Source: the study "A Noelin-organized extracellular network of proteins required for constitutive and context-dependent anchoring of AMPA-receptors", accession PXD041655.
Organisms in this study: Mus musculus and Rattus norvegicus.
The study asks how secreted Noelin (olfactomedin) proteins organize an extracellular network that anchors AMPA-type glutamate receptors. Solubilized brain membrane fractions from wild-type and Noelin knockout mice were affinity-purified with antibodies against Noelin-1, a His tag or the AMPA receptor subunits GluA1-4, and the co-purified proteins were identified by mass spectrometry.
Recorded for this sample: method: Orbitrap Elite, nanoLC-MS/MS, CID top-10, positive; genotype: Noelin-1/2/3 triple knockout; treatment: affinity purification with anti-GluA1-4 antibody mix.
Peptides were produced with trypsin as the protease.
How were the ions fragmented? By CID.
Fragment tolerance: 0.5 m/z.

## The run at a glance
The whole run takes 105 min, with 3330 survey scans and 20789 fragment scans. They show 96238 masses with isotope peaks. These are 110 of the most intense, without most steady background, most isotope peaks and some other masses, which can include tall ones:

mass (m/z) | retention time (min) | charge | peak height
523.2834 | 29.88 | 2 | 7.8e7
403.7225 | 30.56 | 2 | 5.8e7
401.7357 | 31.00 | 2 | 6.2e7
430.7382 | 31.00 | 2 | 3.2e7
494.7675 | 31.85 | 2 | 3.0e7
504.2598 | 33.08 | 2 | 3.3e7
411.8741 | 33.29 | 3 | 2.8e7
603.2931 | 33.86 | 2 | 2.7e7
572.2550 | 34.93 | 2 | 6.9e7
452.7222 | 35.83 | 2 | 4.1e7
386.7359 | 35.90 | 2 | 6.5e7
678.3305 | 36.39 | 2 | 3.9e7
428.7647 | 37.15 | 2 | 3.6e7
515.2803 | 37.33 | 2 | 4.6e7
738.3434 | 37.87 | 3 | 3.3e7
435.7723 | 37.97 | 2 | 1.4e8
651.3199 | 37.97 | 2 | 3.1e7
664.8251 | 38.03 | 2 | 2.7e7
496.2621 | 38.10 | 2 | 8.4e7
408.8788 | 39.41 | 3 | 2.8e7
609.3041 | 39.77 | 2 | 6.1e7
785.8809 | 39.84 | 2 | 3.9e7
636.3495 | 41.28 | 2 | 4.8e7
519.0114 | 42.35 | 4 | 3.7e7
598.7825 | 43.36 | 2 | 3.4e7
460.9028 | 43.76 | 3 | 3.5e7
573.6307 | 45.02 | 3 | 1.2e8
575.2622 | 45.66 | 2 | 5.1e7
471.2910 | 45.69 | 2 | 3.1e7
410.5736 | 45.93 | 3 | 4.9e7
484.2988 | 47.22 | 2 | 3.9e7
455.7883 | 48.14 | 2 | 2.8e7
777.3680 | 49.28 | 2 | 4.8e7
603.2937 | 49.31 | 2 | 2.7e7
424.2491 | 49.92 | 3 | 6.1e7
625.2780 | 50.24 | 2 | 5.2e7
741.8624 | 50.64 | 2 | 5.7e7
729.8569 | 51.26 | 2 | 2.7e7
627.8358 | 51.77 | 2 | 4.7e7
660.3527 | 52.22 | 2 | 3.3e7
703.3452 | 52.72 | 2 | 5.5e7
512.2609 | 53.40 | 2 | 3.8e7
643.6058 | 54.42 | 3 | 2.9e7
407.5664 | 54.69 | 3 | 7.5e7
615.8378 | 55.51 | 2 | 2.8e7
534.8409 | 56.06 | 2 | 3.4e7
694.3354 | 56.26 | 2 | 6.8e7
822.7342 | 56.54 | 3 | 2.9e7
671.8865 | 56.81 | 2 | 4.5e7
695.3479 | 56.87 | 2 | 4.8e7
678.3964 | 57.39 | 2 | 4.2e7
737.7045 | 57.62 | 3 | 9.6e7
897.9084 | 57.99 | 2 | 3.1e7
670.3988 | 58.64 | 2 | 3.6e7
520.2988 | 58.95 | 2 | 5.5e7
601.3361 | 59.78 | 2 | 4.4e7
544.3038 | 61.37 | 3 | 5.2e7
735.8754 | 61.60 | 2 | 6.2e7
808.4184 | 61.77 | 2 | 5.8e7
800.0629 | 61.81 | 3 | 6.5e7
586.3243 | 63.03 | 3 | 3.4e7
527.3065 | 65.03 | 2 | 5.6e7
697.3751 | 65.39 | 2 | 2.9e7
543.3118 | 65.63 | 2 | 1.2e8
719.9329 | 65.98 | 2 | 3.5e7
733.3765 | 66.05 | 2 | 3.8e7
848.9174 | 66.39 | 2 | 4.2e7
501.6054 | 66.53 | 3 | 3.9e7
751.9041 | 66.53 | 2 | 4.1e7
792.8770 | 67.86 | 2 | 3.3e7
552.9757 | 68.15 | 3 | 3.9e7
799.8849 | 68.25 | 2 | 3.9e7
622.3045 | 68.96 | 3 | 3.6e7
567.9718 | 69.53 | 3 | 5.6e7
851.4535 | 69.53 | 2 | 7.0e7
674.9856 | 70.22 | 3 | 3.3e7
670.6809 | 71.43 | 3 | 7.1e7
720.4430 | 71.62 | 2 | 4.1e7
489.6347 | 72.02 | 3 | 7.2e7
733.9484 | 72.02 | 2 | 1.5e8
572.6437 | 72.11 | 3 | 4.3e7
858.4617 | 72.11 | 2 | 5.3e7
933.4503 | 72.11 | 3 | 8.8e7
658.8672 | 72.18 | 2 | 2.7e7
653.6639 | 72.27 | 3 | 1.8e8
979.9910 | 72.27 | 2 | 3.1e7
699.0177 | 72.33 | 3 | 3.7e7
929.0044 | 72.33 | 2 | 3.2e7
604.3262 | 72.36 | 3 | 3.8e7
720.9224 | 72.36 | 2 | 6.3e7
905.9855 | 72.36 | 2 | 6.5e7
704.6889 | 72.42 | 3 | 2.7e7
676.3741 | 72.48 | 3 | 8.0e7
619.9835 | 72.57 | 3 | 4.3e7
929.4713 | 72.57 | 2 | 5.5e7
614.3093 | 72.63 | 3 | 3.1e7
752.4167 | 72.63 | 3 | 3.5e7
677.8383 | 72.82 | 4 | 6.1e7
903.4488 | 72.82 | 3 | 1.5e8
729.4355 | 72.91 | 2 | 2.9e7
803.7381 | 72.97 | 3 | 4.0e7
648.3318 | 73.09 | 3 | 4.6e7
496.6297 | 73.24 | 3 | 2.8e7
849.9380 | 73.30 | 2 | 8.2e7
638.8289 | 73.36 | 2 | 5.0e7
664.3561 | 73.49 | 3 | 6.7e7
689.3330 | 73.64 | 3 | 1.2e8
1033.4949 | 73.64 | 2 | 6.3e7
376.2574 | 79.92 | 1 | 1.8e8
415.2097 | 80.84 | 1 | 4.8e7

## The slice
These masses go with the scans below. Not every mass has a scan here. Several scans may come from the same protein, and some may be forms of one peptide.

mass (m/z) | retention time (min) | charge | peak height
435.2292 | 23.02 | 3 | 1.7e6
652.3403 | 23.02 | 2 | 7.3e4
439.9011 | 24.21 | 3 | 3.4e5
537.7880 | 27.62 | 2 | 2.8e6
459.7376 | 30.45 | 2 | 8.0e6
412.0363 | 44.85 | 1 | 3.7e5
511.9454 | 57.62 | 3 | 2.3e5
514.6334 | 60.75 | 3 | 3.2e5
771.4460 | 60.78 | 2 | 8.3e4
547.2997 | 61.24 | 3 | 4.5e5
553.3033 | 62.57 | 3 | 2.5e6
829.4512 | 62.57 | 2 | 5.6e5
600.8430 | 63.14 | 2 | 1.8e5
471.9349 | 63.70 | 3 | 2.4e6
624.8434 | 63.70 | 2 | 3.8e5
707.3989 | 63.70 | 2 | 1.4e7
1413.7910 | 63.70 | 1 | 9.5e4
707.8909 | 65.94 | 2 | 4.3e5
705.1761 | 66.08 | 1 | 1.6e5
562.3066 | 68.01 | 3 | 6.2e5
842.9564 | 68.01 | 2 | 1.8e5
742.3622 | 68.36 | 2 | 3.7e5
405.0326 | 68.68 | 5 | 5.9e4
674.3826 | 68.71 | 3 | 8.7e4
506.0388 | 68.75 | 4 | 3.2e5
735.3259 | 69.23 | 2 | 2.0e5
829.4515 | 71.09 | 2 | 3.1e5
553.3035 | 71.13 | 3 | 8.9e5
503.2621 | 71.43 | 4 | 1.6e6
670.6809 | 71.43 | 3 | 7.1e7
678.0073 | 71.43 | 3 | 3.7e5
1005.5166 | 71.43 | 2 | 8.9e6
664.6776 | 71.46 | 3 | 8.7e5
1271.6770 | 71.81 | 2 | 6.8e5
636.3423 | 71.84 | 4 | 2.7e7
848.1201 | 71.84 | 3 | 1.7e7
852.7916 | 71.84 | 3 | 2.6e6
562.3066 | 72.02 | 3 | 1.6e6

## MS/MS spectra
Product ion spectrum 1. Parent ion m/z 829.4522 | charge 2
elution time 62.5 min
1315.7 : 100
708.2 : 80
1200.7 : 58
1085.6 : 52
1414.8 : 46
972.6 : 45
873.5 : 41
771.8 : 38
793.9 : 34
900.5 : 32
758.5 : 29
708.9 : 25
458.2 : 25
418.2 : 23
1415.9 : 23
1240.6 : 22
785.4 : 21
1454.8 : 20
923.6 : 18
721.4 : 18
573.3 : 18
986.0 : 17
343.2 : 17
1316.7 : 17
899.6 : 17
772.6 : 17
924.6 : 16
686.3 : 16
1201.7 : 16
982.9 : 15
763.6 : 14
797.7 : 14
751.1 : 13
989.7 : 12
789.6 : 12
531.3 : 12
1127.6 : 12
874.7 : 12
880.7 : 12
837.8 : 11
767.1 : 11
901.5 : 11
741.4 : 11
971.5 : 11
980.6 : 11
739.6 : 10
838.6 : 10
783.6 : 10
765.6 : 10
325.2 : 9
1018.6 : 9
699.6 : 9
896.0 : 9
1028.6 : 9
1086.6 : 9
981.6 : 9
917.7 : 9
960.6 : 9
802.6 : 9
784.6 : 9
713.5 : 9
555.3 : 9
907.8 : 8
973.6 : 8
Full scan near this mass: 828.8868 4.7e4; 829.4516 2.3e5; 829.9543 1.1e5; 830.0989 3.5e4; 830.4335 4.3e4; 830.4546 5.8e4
Best hit: DKVN[Deamidated]DIVDQVITIGK (98%)
Explained peaks:
- y12, 1315.7
- y13 2+, 708.2
- y11, 1200.7
- y10, 1085.6
- y13, 1414.8
- y9, 972.6
- y8, 873.5
- y14 2+, 771.8
- b8, 900.5
- y7, 758.5
- b4, 458.2
- y4, 418.2
- y13 M+1, 1415.9
- b11, 1240.6
- b7, 785.4
- b13, 1454.8
- b5, 573.3
- b3, 343.2
- y12 M+1, 1316.7
- b6, 686.3
- y11 M+1, 1201.7
- y5, 531.3
- b10, 1127.6
- y8 M+1, 874.7
- b8 M+1, 901.5
- b3-H2O, 325.2
- b9, 1028.6
- y10 M+1, 1086.6
- b5-H2O, 555.3
- y9 M+1, 973.6

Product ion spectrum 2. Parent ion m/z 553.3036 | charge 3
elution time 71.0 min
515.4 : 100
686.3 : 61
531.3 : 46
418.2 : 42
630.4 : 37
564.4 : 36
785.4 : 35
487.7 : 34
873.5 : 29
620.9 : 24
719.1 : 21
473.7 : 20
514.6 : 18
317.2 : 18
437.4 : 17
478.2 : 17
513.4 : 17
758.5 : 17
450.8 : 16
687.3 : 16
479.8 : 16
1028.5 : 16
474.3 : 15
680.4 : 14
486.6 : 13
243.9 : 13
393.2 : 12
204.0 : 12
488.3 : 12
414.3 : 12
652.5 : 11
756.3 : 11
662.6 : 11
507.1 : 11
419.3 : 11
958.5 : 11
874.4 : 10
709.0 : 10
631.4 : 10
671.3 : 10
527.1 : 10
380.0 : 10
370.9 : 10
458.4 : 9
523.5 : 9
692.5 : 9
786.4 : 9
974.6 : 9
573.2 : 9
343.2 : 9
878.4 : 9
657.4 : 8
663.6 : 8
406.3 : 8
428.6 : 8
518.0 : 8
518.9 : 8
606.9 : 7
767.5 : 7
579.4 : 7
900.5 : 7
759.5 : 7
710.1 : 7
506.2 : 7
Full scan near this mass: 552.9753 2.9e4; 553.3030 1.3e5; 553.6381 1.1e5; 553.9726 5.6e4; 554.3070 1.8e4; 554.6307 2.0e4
The same neutral mass as scan 1, in a different charge state, but 8 min later. Shared peaks include scan 1's b6, b7, b8, b9, y4, y5, y7 and y8.
Best hit: DKVN[Deamidated]DIVDQVITIGK (95%)
Explained peaks:
- b6, 686.3
- y5, 531.3
- y4, 418.2
- y6, 630.4
- b10 2+, 564.4
- b7, 785.4
- y8, 873.5
- b11 2+, 620.9
- b9 2+, 514.6
- y3, 317.2
- y8 2+, 437.4
- y7, 758.5
- b8 2+, 450.8
- b6 M+1, 687.3
- b9, 1028.5
- b7 2+, 393.2
- y2, 204.0
- b14 2+, 756.3
- y4 M+1, 419.3
- y8 M+1, 874.4
- y6 M+1, 631.4
- b12 2+, 671.3
- y7 2+, 380.0
- b4, 458.4
- b7 M+1, 786.4
- b5, 573.2
- b3, 343.2
- b7-H2O, 767.5
- b8, 900.5
- y7 M+1, 759.5

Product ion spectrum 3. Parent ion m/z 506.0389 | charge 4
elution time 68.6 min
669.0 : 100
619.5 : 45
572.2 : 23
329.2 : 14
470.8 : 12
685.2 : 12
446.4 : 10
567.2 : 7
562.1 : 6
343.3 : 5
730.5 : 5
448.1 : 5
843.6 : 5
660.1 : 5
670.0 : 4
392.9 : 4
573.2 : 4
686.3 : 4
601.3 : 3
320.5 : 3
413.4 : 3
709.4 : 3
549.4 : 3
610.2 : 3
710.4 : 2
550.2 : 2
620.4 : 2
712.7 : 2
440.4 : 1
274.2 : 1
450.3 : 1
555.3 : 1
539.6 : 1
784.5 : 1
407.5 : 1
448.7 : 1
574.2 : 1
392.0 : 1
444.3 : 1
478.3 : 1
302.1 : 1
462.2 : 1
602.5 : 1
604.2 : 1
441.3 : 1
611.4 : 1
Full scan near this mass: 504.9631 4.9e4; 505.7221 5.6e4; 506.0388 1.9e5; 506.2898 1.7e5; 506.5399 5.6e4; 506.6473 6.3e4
Best hit: DKVNDIVDQVITIGKHVK (90%)
Explained peaks:
- y12 2+, 669.0
- y11 2+, 619.5
- b5, 572.2
- b6, 685.2
- y12 3+, 446.4
- y10 2+, 562.1
- b7 2+, 392.9
- b5 M+1, 573.2
- b6 M+1, 686.3
- y11 3+, 413.4

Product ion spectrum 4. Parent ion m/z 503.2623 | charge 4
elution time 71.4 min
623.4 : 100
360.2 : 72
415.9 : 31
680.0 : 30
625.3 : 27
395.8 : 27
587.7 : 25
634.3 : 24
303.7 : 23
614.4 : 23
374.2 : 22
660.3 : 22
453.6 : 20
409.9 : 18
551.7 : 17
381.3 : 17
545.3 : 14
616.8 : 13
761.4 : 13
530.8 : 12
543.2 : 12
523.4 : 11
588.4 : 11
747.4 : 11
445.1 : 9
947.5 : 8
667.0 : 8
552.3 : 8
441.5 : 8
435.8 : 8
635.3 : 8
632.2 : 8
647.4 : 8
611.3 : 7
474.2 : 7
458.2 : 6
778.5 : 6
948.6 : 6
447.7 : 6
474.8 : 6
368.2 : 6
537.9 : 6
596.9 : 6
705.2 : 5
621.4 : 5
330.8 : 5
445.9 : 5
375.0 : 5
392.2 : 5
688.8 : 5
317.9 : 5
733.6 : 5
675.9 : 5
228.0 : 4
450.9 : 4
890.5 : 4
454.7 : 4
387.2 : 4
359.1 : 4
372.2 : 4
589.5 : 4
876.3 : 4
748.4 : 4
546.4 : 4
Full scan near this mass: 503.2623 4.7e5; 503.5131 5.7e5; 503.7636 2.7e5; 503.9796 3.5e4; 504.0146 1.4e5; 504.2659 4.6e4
Best hit: GYHYIIANLGFTDGDLLK (99%)
Explained peaks:
- y12-H2O 2+, 623.4
- y13-H2O 2+, 680.0
- b11 2+, 625.3
- b5, 634.3
- b6 2+, 374.2
- y6, 660.3
- b7 2+, 409.9
- b10 2+, 551.7
- y7 2+, 381.3
- y5, 545.3
- b11-NH3 2+ or b11-H2O 2+, 616.8
- y7, 761.4
- y10-H2O 2+, 530.8
- b9 2+, 523.4
- b6, 747.4
- y9-H2O, 947.5
- b12-H2O 2+, 667.0
- b5 M+1, 635.3
- y12 2+, 632.2
- y9-H2O M+1, 948.6
- y11 2+, 596.9
- y13 2+, 688.8
- b12 2+, 675.9
- y8-H2O, 890.5
- b6 M+1, 748.4
- y5 M+1, 546.4

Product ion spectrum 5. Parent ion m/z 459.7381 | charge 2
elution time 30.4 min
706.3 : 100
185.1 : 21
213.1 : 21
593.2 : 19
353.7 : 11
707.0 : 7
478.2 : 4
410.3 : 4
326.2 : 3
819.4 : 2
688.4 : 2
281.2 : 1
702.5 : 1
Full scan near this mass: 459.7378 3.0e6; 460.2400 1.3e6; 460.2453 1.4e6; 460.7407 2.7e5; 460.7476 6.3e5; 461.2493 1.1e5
Best hit: VILDC[Propionamide]ER (70%); another sequence or form (30%)
Explained peaks:
- y5, 706.3
- a2, 185.1
- b2, 213.1
- y4, 593.2
- y5 2+, 353.7
- y3, 478.2
- y6 2+, 410.3
- b3, 326.2
- y6, 819.4

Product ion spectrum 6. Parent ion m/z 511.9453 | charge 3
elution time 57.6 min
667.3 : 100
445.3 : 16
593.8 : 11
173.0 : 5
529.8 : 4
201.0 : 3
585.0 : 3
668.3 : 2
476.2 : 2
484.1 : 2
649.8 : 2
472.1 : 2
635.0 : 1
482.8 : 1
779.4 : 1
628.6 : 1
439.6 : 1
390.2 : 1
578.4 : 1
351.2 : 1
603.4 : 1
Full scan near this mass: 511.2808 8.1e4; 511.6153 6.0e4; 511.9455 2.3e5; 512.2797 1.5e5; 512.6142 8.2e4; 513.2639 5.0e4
Best hit: SLFQDLELK[Formyl]KER (25%); SLFQDLELKK[Formyl]ER (15%); another sequence or form (60%)
Explained peaks, assuming the first:
- y10 2+, 667.3
- y10 3+, 445.3
- y9 2+, 593.8
- a2, 173.0
- y8 2+, 529.8
- b2, 201.0
- y9-H2O 2+, 585.0

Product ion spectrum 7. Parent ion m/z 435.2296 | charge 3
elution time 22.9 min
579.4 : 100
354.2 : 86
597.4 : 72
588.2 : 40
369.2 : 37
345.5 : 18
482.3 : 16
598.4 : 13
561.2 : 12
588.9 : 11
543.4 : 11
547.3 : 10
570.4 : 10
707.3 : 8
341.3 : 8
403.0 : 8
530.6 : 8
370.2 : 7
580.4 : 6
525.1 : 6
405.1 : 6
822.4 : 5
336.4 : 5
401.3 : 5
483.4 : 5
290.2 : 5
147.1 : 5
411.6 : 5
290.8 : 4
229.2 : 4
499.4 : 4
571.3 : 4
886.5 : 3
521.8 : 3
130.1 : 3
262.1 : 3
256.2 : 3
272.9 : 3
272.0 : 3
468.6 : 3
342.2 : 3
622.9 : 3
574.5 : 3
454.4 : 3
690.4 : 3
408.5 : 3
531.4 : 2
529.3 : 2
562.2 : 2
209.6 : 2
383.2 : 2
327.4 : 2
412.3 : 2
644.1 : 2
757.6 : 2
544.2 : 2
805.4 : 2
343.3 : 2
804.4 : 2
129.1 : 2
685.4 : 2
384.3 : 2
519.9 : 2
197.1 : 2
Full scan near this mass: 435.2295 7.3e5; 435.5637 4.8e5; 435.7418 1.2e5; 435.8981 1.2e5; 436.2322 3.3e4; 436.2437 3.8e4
Best hit: RVILDC[Carbamidomethyl]ERDK (99%)
Explained peaks:
- b9 2+, 579.4
- y5 2+, 354.2
- b5, 597.4
- b3, 369.2
- b4, 482.3
- b5 M+1, 598.4
- y4, 547.3
- b9-H2O 2+, 570.4
- y5, 707.3
- a3, 341.3
- y6, 822.4
- b4 M+1, 483.4
- y1, 147.1
- y6 2+, 411.6
- b7, 886.5
- b8 2+, 521.8
- y1-NH3, 130.1
- y2, 262.1
- b2, 256.2
- y4-H2O, 529.3
- y3 2+, 209.6
- y6-NH3, 805.4

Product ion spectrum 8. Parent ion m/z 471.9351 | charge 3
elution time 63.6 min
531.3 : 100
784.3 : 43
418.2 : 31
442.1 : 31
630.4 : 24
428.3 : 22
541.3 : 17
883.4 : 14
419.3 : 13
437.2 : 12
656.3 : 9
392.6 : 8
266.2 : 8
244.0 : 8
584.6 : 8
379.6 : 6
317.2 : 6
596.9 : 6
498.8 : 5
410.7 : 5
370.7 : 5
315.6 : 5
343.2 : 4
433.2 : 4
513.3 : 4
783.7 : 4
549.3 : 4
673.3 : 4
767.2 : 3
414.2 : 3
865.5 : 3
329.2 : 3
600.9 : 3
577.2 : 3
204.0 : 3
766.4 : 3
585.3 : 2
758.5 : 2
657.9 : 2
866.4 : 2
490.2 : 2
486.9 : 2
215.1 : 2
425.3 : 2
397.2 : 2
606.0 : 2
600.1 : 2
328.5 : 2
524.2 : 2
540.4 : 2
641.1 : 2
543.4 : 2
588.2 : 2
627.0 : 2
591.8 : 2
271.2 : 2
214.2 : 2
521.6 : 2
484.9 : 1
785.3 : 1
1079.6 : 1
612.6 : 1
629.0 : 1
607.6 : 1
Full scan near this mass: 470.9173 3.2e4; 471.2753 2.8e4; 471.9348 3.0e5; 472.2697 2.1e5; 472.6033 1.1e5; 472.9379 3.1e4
Relative to scan 2, the neutral mass is about 244.11 Da lighter. Shared peaks include scan 2's y2, y3, y4, y5, y6, y7, y7 2+ and y8 2+. Shifted by that mass, divided by the ion's charge: scan 2's b5 to 329.2 (b3 here), b7 to 541.3 (b5 here), b8 to 656.3 (b6 here), b9 to 784.3 (b7 here), b9 2+ to 392.6 (b7 2+ here).
Best hit: VNDIVDQVITIGK (99%)
Explained peaks:
- y5, 531.3
- b7, 784.3
- y4, 418.2
- b4 or b8 2+, 442.1
- y6, 630.4
- y8-H2O 2+, 428.3
- b5, 541.3
- b8, 883.4
- y8 2+, 437.2
- b6, 656.3
- b7 2+, 392.6
- y5 2+, 266.2
- y7 2+, 379.6
- y3, 317.2
- b11-H2O 2+, 596.9
- b9 2+, 498.8
- y7-H2O 2+, 370.7
- b8-H2O 2+, 433.2
- b10 2+, 549.3
- b8-H2O, 865.5
- b3, 329.2
- y11 2+, 600.9
- y2, 204.0
- y7, 758.5
- y12 2+, 657.9
- b7 M+1, 785.3

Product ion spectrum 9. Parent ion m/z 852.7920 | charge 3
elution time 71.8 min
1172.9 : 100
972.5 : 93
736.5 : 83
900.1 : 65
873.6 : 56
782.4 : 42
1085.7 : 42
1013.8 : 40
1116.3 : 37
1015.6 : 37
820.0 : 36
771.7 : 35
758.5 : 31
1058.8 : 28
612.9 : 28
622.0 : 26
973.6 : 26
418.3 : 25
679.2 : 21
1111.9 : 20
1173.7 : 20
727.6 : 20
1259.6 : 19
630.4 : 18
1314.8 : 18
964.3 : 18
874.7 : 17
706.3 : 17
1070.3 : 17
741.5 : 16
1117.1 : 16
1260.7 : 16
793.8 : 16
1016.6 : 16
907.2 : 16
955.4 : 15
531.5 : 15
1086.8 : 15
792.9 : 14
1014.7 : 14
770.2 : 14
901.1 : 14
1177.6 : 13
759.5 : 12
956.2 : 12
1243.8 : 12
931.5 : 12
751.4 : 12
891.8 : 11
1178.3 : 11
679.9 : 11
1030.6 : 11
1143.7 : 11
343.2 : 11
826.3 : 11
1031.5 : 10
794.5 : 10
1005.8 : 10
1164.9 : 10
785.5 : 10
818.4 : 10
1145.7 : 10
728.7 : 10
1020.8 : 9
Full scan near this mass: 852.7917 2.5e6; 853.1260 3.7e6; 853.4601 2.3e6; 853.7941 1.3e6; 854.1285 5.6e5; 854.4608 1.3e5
Best hit: VILDC[Carbamidomethyl]ERD[Methyl]KVNDIVDQVITIGK (45%); VILDC[Carbamidomethyl]E[Methyl]RDKVNDIVDQVITIGK (25%); VILDC[Carbamidomethyl]ERDK[Methyl]VNDIVDQVITIGK (5%); VILDC[Carbamidomethyl]ER[Methyl]DKVNDIVDQVITIGK (5%); another sequence or form (20%)
Explained peaks, assuming the first:
- y20 2+, 1172.9
- y9, 972.5
- b12 2+, 736.5
- b15 2+, 900.1
- y8, 873.6
- y20 3+, 782.4
- y10, 1085.7
- b17 2+, 1013.8
- y19 2+, 1116.3
- b8, 1015.6
- y21 3+, 820.0
- y14 2+, 771.7
- y7, 758.5
- y18 2+, 1058.8
- b10 2+, 622.0
- y9 M+1, 973.6
- y4, 418.3
- b11 2+, 679.2
- b12-H2O 2+, 727.6
- y6, 630.4
- y12, 1314.8
- b16 2+, 964.3
- y8 M+1, 874.7
- b18 2+, 1070.3
- y7-NH3, 741.5
- b8 M+1, 1016.6
- y5, 531.5
- y10 M+1, 1086.8
- b13 2+, 792.9
- y7 M+1, 759.5
- b9, 1143.7

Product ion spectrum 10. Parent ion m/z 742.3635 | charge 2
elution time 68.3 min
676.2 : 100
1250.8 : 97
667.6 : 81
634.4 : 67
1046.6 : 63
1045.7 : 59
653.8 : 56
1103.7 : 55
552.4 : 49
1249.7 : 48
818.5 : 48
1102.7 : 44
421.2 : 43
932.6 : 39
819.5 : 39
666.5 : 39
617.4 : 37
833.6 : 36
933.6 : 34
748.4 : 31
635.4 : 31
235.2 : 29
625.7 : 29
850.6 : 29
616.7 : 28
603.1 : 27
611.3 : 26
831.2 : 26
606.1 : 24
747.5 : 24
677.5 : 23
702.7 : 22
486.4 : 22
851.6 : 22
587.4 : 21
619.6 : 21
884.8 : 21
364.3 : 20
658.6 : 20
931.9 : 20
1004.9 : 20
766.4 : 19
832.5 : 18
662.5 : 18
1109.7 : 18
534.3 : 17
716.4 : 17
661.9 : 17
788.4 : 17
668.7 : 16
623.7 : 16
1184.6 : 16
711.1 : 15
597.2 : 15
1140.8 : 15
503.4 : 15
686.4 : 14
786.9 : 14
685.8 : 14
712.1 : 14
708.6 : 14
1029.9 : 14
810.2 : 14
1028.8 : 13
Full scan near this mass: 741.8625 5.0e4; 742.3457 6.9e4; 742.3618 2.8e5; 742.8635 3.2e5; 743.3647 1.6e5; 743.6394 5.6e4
Relative to scan 4, this peptide measures about 526.31 Da lighter. Recurring here: that scan's b5, b6 and b12 2+. Shifted by that mass: that scan's y7 to 235.2 (y2 here).
Best hit: GYHYIIANLGFTD (99%)
Explained peaks:
- b12 2+, 676.2
- b5, 634.4
- b9, 1045.7
- y5, 552.4
- b11, 1249.7
- b7, 818.5
- b10, 1102.7
- b8, 932.6
- y6, 666.5
- b5 M+1, 635.4
- y2, 235.2
- y8, 850.6
- b6, 747.5
- y3-H2O, 364.3
- y10-NH3, 1109.7

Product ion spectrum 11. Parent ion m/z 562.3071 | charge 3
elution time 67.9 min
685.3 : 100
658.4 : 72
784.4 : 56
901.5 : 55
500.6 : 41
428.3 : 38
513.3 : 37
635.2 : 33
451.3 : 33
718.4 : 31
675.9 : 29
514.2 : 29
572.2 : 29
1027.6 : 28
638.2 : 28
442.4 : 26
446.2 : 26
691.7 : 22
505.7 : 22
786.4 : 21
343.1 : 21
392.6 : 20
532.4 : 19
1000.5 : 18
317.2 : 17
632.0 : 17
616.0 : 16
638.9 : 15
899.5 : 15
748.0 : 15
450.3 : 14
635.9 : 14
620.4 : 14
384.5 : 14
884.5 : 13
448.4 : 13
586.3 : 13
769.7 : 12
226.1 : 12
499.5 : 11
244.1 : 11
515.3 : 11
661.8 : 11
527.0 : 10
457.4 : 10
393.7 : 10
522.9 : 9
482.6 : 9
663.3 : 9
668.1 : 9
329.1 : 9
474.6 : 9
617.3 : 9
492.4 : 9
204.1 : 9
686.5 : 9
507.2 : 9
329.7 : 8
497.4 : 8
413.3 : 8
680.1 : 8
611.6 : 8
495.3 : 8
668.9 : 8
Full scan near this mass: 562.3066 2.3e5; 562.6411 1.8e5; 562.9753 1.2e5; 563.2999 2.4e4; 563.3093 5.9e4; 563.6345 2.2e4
Compared with scan 2, this peptide measures about 27.01 Da heavier. Recurring here: scan 2's b3, b8 2+, b11 2+, y2 and y3. Shifted by that mass, divided by the ion's charge: that scan's y8 2+ to 451.3.
Best hit: DKVNDIVDQVIT[Formyl]IGK (90%)
Explained peaks:
- b6, 685.3
- y6, 658.4
- b7, 784.4
- y8, 901.5
- y9 2+, 500.6
- y8 2+, 451.3
- b12-H2O 2+, 675.9
- b5, 572.2
- b9, 1027.6
- y4, 446.2
- y7, 786.4
- b3, 343.1
- b7 2+, 392.6
- y9, 1000.5
- y3, 317.2
- b8, 899.5
- b8 2+, 450.3
- b11 2+, 620.4
- b2-H2O, 226.1
- b2, 244.1
- y2, 204.1
- y6 2+, 329.7

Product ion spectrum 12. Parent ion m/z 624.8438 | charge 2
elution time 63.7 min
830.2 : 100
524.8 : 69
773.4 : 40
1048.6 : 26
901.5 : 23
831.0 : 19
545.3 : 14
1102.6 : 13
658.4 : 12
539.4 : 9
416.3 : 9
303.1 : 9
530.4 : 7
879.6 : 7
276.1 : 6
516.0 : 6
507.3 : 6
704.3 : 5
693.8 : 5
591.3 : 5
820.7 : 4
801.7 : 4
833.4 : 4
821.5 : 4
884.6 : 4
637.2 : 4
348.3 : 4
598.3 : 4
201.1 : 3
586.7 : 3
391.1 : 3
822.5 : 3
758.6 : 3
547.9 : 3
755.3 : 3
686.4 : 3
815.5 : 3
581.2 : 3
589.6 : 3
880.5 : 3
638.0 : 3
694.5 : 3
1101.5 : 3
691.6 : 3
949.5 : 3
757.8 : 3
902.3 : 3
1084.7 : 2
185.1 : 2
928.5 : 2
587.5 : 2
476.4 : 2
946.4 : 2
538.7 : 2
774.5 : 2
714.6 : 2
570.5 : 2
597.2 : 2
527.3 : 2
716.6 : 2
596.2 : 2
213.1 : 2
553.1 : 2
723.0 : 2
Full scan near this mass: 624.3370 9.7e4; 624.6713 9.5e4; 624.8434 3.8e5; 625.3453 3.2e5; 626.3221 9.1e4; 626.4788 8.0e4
Best hit: SLFQDLELK[Formyl]K (90%)
Explained peaks:
- y8 2+, 524.8
- y6, 773.4
- y8, 1048.6
- y7, 901.5
- y4, 545.3
- b9, 1102.6
- y5, 658.4
- y3, 416.3
- y2, 303.1
- b6, 704.3
- b5, 591.3
- b7, 833.4
- y7-NH3, 884.6
- b3, 348.3
- b2, 201.1
- b6-H2O, 686.4
- y7 M+1, 902.3
- b8-H2O, 928.5
- b4, 476.4
- b8, 946.4
- y6 M+1, 774.5
- y4-H2O, 527.3

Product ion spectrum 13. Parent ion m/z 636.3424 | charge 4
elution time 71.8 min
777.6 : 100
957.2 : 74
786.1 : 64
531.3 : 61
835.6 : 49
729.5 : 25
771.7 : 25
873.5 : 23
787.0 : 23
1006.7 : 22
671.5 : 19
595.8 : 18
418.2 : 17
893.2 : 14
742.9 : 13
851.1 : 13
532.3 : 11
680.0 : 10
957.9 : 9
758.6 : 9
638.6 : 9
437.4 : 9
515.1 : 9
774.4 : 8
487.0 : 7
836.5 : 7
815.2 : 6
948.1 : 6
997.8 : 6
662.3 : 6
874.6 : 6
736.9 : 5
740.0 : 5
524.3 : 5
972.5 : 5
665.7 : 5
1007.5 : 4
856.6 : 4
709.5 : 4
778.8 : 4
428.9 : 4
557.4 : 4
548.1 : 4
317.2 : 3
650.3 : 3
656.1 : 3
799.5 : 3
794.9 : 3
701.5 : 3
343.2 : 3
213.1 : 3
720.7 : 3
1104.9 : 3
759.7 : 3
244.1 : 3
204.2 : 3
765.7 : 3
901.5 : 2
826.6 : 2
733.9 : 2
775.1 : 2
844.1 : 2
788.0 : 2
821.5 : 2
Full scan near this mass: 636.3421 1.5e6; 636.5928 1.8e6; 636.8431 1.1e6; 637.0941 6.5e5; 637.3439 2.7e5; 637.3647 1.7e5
Relative to scan 8, this peptide measures about 1128.56 Da heavier. Recurring here: scan 8's y2, y3, y4, y5, y7 and y8 2+. Moved by the same mass, divided by the ion's charge: that scan's b7 2+ to 957.2 (b16 2+ here).
Best hit: VILDC[Carbamidomethyl]ERDKVNDIVDQVITIGK (99%)
Explained peaks:
- b16 2+, 957.2
- b13 2+, 786.1
- y5, 531.3
- b14 2+, 835.6
- b12 2+, 729.5
- y14 2+, 771.7
- y8, 873.5
- b17 2+, 1006.7
- b17 3+ or b11 2+, 671.5
- b15 3+, 595.8
- y4, 418.2
- b15 2+, 893.2
- b19 3+, 742.9
- y5 M+1, 532.3
- y7, 758.6
- b16 3+, 638.6
- y8 2+, 437.4
- y14 3+, 515.1
- y8 M+1, 874.6
- y9, 972.5
- y3, 317.2
- b2, 213.1
- y7 M+1, 759.7
- y2, 204.2

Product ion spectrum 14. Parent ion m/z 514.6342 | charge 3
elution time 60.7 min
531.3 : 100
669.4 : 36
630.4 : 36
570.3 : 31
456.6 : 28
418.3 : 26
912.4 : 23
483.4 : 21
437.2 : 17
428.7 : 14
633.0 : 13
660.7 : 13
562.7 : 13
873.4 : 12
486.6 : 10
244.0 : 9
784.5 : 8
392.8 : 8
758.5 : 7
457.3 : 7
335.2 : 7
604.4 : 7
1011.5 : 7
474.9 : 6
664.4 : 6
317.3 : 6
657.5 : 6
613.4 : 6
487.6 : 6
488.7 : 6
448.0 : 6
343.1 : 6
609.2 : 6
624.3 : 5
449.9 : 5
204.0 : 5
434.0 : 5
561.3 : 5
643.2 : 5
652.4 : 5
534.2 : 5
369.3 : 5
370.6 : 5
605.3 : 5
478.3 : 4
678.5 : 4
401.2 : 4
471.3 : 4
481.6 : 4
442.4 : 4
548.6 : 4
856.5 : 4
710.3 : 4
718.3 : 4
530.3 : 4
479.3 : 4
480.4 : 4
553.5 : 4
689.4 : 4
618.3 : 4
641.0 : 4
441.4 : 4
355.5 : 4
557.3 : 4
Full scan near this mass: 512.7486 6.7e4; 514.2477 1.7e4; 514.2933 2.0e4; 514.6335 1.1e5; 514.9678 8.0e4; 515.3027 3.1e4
Against scan 8, this peptide measures about 128.10 Da heavier. Recurring here: scan 8's y3, y4, y5, y6, y7 and y8 2+. Moved by the same mass, divided by the ion's charge: that scan's b3 to 457.3 (b4 here), b5 to 669.4 (b6 here), b6 to 784.5 (b7 here), b7 to 912.4 (b8 here), b7 2+ to 456.6 (b8 2+ here).
Best hit: KVNDIVDQVITIGK (99%)
Explained peaks:
- y5, 531.3
- b6, 669.4
- y6, 630.4
- b5, 570.3
- b8 2+, 456.6
- y4, 418.3
- b8, 912.4
- y8 2+, 437.2
- y8-NH3 2+ or y8-H2O 2+, 428.7
- b10 2+, 562.7
- y8, 873.4
- y9 2+, 486.6
- b7, 784.5
- b7 2+, 392.8
- y7, 758.5
- b4, 457.3
- b9, 1011.5
- y3, 317.3

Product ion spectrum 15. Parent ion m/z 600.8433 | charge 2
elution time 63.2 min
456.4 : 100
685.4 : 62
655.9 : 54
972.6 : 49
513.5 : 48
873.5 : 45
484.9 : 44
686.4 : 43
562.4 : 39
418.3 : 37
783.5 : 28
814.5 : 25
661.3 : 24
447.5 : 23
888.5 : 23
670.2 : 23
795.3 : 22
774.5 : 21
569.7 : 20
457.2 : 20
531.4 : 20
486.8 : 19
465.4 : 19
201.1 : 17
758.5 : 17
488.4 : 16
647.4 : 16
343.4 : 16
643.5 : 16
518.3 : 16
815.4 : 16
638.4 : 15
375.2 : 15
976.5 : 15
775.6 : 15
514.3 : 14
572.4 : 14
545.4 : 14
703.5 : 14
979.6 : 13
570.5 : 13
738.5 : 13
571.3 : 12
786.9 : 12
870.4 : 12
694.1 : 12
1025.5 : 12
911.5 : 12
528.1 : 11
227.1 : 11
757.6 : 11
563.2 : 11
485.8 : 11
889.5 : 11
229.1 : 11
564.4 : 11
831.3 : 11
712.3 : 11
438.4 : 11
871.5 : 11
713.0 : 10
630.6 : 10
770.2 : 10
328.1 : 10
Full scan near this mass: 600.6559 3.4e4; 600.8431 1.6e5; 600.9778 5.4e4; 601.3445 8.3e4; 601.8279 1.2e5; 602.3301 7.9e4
Relative to scan 8, this peptide measures about 213.11 Da lighter. The peaks in common include that scan's y4, y5 and y7. Shifted by that mass: scan 8's b5 to 328.1 (b3 here).
Best hit: DIVDQVITIGK (99%)
Explained peaks:
- y9, 972.6
- y8, 873.5
- y4, 418.3
- b7, 783.5
- y5, 531.4
- y9 2+, 486.8
- a2, 201.1
- y7, 758.5
- b9-H2O, 979.6
- b2, 229.1
- b3, 328.1

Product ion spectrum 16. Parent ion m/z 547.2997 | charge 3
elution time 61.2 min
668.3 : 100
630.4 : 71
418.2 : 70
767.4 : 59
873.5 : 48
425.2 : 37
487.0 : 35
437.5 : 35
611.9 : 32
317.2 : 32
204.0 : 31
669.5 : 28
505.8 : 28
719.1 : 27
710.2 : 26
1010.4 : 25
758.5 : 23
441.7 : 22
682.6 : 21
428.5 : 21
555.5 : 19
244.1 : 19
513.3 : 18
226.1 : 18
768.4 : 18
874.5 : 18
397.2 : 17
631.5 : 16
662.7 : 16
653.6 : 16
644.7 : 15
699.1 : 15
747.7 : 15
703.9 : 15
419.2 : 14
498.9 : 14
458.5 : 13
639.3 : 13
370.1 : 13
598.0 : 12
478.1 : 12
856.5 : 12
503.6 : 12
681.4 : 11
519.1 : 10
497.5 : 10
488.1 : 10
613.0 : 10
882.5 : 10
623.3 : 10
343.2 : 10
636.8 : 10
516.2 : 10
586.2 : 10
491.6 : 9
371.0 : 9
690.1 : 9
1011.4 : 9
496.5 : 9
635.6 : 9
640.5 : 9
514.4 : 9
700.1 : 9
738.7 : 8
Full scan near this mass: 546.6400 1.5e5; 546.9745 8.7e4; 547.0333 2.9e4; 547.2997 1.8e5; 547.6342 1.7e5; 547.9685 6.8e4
Against scan 2, this peptide measures about 18.01 Da lighter. Recurring here: scan 2's b3, y2, y3, y4, y6, y7, y8 and y8 2+. Moved by the same mass, divided by the ion's charge: that scan's b6 to 668.3, b7 to 767.4, b8 to 882.5, b8 2+ to 441.7, b9 to 1010.4.
Best hit: DKVN[Ammonia-loss]DIVDQVITIGK (70%); another sequence or form (30%)
Explained peaks:
- b6, 668.3
- y6, 630.4
- y4, 418.2
- b7, 767.4
- y8, 873.5
- y9 2+, 487.0
- y8 2+, 437.5
- b11 2+, 611.9
- y3, 317.2
- y2, 204.0
- b9 2+, 505.8
- b13 2+, 719.1
- b9, 1010.4
- y7, 758.5
- b8 2+, 441.7
- b10 2+, 555.5
- b2, 244.1
- y5-H2O, 513.3
- b2-H2O, 226.1
- b7 M+1, 768.4
- y8 M+1, 874.5
- y6 M+1, 631.5
- y13 2+, 699.1
- b14 2+, 747.7
- y4 M+1, 419.2
- y8-NH3, 856.5
- b8, 882.5
- b3, 343.2
- b9 M+1, 1011.4

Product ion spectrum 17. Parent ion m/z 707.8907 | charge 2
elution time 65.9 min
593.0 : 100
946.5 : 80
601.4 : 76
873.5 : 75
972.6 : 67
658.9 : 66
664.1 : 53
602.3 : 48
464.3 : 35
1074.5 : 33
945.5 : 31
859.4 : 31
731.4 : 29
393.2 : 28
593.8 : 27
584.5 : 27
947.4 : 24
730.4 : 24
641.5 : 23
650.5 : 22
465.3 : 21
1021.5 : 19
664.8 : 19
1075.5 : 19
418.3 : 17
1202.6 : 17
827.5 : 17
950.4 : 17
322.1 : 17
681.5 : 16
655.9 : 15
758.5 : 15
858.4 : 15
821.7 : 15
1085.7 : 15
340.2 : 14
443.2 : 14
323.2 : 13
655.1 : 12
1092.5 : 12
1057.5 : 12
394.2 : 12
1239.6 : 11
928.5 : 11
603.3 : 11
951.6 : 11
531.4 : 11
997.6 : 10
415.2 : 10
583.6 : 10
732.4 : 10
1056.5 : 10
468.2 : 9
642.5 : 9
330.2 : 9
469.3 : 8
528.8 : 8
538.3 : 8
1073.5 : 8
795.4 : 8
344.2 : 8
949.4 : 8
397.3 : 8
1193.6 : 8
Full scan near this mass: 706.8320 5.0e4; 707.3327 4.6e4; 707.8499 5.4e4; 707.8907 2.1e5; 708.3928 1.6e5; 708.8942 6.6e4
Against scan 8, this peptide measures about 0.98 Da heavier. Recurring here: scan 8's y4, y5 and y7.
Best hit: VN[Deamidated]DIVDQVITIGK (75%); another sequence or form (25%)
Explained peaks:
- y8, 873.5
- y9, 972.6
- y4, 418.3
- y7, 758.5
- y10, 1085.7
- b4, 443.2
- y5, 531.4
- b9, 997.6
- a4, 415.2
- b3, 330.2
- b11-H2O, 1193.6

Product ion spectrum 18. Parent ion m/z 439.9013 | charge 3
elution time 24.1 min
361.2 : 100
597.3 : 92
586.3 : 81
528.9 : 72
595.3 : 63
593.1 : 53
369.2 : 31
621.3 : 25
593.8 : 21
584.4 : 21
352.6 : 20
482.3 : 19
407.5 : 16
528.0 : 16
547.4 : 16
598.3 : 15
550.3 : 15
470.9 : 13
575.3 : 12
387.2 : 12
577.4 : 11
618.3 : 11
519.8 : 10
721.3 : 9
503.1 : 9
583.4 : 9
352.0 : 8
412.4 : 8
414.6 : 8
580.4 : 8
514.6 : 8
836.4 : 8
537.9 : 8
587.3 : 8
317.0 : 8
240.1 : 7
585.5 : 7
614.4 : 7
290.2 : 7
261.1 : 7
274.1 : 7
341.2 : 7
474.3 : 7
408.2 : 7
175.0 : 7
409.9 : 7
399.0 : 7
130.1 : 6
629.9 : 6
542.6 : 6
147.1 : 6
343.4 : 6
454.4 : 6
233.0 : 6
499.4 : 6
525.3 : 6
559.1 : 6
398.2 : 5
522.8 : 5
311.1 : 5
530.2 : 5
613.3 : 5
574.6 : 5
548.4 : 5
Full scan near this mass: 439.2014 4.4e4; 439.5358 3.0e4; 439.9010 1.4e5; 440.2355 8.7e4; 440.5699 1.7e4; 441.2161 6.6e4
Against scan 7, the neutral mass is about 14.02 Da heavier. Recurring here: scan 7's b3, b4, b5, y1 and y4. Shifted by that mass, divided by the ion's charge: scan 7's b8 2+ to 528.9, b9 2+ to 586.3, y5 to 721.3, y5 2+ to 361.2, y6 to 836.4.
Best hit: RVILDC[Propionamide]ERDK (90%)
Explained peaks:
- y5 2+, 361.2
- b5, 597.3
- b9 2+, 586.3
- b8 2+, 528.9
- b3, 369.2
- b4, 482.3
- y4, 547.4
- b5 M+1, 598.3
- b9-H2O 2+, 577.4
- b8-H2O 2+, 519.8
- y5, 721.3
- y6, 836.4
- a3, 341.2
- y1-NH3, 130.1
- y1, 147.1
- y4-NH3, 530.2
- y4 M+1, 548.4

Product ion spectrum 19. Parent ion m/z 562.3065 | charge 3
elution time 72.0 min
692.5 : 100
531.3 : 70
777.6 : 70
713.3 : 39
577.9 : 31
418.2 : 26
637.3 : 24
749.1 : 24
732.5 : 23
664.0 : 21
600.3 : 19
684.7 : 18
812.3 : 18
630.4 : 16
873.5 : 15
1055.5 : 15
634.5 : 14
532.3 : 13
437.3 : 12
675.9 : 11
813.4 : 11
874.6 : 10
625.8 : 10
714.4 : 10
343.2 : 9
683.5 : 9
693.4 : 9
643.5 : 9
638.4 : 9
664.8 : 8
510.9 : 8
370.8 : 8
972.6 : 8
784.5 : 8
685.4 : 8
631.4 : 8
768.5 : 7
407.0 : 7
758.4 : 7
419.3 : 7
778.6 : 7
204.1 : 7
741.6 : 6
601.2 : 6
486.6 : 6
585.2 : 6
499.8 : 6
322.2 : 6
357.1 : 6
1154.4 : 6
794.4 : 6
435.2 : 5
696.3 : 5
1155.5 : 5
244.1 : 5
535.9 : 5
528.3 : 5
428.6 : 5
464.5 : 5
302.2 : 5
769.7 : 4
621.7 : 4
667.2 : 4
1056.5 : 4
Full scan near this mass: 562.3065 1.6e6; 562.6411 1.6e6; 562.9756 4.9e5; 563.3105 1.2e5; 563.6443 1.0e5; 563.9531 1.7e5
Best hit: [Formyl]-DKVNDIVDQVITIGK (25%); DK[Formyl]VNDIVDQVITIGK (15%); another sequence or form (60%)
Explained peaks, assuming the first:
- y5, 531.3
- b6, 713.3
- b10 2+, 577.9
- y4, 418.2
- b13-H2O 2+, 732.5
- b5, 600.3
- b12 2+, 684.7
- b7, 812.3
- y6, 630.4
- y8, 873.5
- b9, 1055.5
- b11 2+, 634.5
- y5 M+1, 532.3
- y8 2+, 437.3
- b12-H2O 2+, 675.9
- b7 M+1, 813.4
- y8 M+1, 874.6
- b6 M+1, 714.4
- a3, 343.2
- y7-H2O 2+, 370.8
- y9, 972.6
- y6 M+1, 631.4
- y7, 758.4
- y4 M+1, 419.3
- y2, 204.1
- b5 M+1, 601.2
- b10, 1154.4
- b7-H2O, 794.4
- b6-NH3, 696.3
- b10 M+1, 1155.5
- a2, 244.1
- b9 2+, 528.3
- b9 M+1, 1056.5

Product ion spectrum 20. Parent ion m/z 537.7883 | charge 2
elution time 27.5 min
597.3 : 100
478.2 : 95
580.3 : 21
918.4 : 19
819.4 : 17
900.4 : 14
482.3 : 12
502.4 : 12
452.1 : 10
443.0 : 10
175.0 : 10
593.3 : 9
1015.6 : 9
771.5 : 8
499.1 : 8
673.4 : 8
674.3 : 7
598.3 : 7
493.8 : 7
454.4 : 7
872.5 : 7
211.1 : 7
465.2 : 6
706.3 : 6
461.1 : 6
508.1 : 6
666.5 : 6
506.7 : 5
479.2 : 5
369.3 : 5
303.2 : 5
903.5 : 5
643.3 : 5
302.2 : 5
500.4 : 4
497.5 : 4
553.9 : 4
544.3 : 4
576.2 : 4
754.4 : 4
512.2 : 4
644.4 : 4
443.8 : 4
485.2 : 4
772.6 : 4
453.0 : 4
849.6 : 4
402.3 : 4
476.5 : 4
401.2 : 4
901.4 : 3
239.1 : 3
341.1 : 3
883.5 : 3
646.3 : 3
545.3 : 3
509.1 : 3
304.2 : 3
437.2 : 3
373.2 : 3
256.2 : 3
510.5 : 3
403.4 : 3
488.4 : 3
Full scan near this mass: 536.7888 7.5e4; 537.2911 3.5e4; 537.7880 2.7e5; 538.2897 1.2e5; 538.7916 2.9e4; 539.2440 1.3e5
Compared with scan 18, this peptide measures about 243.12 Da lighter. Shared peaks include scan 18's b3, b4 and b5. Shifted by that mass: scan 18's y4 to 304.2 (y2 here), y5 to 478.2 (y3 here), y6 to 593.3 (y4 here).
Best hit: RVILDC[Propionamide]ER (90%)
Explained peaks:
- b5, 597.3
- y3, 478.2
- b5-NH3, 580.3
- y7, 918.4
- y6, 819.4
- b7, 900.4
- b4, 482.3
- y1, 175.0
- y4, 593.3
- b6, 771.5
- b5 M+1, 598.3
- b4-NH3, 465.2
- y5, 706.3
- y3-NH3, 461.1
- y3 M+1, 479.2
- b3, 369.3
- y4-NH3, 576.2
- b6-NH3, 754.4
- b6 M+1, 772.6
- b2-NH3, 239.1
- b7-NH3, 883.5
- y2, 304.2
- b2, 256.2

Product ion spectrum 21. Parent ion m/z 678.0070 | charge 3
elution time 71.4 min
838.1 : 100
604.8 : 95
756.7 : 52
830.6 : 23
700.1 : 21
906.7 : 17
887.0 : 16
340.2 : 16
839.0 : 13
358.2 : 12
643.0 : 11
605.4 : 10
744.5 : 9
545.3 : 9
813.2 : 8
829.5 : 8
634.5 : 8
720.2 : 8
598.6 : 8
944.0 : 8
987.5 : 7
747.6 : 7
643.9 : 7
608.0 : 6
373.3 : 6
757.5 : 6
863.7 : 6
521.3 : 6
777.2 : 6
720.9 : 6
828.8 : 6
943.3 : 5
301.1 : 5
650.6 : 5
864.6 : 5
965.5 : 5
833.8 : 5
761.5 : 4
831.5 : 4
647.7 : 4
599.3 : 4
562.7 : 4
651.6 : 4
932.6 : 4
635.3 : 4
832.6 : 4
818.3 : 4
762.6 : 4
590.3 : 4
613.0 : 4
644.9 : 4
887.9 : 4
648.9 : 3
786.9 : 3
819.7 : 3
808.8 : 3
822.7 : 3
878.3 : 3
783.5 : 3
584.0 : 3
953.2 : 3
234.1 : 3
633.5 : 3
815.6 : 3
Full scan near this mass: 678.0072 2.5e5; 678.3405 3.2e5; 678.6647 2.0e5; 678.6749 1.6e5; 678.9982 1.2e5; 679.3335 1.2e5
Best hit: no peptide assigned

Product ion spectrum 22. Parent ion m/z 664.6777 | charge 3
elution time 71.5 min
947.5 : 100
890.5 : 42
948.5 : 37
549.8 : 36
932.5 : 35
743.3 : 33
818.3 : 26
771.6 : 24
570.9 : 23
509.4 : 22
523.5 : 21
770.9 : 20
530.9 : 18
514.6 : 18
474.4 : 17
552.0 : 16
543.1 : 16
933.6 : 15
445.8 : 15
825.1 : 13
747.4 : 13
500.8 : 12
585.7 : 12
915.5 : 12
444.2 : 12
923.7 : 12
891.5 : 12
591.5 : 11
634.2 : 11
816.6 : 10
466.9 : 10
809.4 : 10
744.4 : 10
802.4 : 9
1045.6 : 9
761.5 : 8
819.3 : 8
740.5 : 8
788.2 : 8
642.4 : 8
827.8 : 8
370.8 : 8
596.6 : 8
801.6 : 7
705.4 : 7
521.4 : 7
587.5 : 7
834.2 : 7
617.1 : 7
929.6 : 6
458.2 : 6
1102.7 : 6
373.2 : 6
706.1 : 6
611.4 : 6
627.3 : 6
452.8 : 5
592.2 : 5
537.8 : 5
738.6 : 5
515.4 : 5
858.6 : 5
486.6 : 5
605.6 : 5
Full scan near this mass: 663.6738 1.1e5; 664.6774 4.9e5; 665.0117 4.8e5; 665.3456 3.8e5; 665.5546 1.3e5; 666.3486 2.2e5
Compared with scan 4, this peptide measures about 18.01 Da lighter. Recurring here: that scan's b5, b6, b9 2+ and b10 2+. Moved by the same mass: that scan's y6 to 642.4, y7 to 743.3.
Best hit: GYHYIIANLGFTDGD[Dehydrated]LLK (60%); GYHYIIANLGFTD[Dehydrated]GDLLK (20%); GYHYIIANLGFT[Dehydrated]DGDLLK (5%); another sequence or form (15%)
Explained peaks, assuming the first:
- y9, 947.5
- y8, 890.5
- y9 M+1, 948.5
- b8, 932.5
- y7, 743.3
- y15 2+ or b7, 818.3
- b9 2+, 523.5
- y10 2+, 530.9
- y9 2+, 474.4
- b10 2+, 552.0
- b8 M+1, 933.6
- y8 2+, 445.8
- b6, 747.4
- b8-NH3, 915.5
- b17 2+, 923.7
- y8 M+1, 891.5
- y16 3+, 591.5
- b5, 634.2
- b8 2+, 466.9
- y7 M+1, 744.4
- b9, 1045.6
- y6, 642.4
- b4, 521.4
- b10, 1102.7
- y3, 373.2

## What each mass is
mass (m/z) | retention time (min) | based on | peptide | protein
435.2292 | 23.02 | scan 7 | RVILDC[Carbamidomethyl]ERDK | Gria2
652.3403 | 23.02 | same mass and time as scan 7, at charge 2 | RVILDC[Carbamidomethyl]ERDK | Gria2
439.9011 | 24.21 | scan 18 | RVILDC[Propionamide]ERDK | Gria2
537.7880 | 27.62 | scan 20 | RVILDC[Propionamide]ER | Gria2
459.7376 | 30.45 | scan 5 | VILDC[Propionamide]ER (uncertain) | Gria2, if the peptide is right
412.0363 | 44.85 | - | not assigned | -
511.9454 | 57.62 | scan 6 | SLFQDLELK[Formyl]KER (only a guess) | Gria2, if the peptide is right
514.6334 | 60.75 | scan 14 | KVNDIVDQVITIGK | Gria2
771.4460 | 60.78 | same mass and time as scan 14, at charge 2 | KVNDIVDQVITIGK | Gria2
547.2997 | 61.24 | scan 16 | DKVN[Ammonia-loss]DIVDQVITIGK (uncertain) | Gria2, if the peptide is right
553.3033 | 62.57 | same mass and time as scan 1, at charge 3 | DKVN[Deamidated]DIVDQVITIGK | Gria2
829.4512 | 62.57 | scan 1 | DKVN[Deamidated]DIVDQVITIGK | Gria2
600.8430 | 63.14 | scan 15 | DIVDQVITIGK | Gria2
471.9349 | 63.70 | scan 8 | VNDIVDQVITIGK | Gria2
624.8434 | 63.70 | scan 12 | SLFQDLELK[Formyl]K | Gria2
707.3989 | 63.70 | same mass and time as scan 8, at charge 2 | VNDIVDQVITIGK | Gria2
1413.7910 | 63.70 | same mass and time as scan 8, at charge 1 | VNDIVDQVITIGK | Gria2
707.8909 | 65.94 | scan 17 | VN[Deamidated]DIVDQVITIGK (uncertain) | Gria2, if the peptide is right
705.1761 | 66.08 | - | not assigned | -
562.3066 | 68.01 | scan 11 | DKVNDIVDQVIT[Formyl]IGK | Gria2
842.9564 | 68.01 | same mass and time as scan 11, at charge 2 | DKVNDIVDQVIT[Formyl]IGK | Gria2
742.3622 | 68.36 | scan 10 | GYHYIIANLGFTD | Gria2
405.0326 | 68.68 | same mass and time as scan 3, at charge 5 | DKVNDIVDQVITIGKHVK | Gria2
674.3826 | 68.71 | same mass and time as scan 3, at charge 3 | DKVNDIVDQVITIGKHVK | Gria2
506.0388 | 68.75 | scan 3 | DKVNDIVDQVITIGKHVK | Gria2
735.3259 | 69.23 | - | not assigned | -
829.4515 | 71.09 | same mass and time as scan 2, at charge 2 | DKVN[Deamidated]DIVDQVITIGK | Gria2
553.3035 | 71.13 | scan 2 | DKVN[Deamidated]DIVDQVITIGK | Gria2
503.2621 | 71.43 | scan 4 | GYHYIIANLGFTDGDLLK | Gria2
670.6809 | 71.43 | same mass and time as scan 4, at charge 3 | GYHYIIANLGFTDGDLLK | Gria2
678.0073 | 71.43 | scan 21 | not assigned | -
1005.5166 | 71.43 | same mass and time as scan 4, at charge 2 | GYHYIIANLGFTDGDLLK | Gria2
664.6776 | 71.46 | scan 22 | GYHYIIANLGFTDGD[Dehydrated]LLK (site uncertain) | Gria2
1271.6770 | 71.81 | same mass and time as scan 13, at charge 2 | VILDC[Carbamidomethyl]ERDKVNDIVDQVITIGK | Gria2
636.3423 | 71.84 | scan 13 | VILDC[Carbamidomethyl]ERDKVNDIVDQVITIGK | Gria2
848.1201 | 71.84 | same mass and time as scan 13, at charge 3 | VILDC[Carbamidomethyl]ERDKVNDIVDQVITIGK | Gria2
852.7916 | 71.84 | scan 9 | VILDC[Carbamidomethyl]ERD[Methyl]KVNDIVDQVITIGK (site uncertain) | Gria2
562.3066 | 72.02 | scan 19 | [Formyl]-DKVNDIVDQVITIGK (only a guess) | Gria2, if the peptide is right

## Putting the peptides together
- Scans 1, 2, 3, 4, 7, 8, 9, 10, 11, 12, 13, 14, 15, 18, 20 and 22: 11 peptides of Glutamate receptor 2 (Gria2, P23819). These scans cover residues 194-203 and 206-249 of its 883 residues. Scans 5, 6, 16, 17 and 19 may belong here too.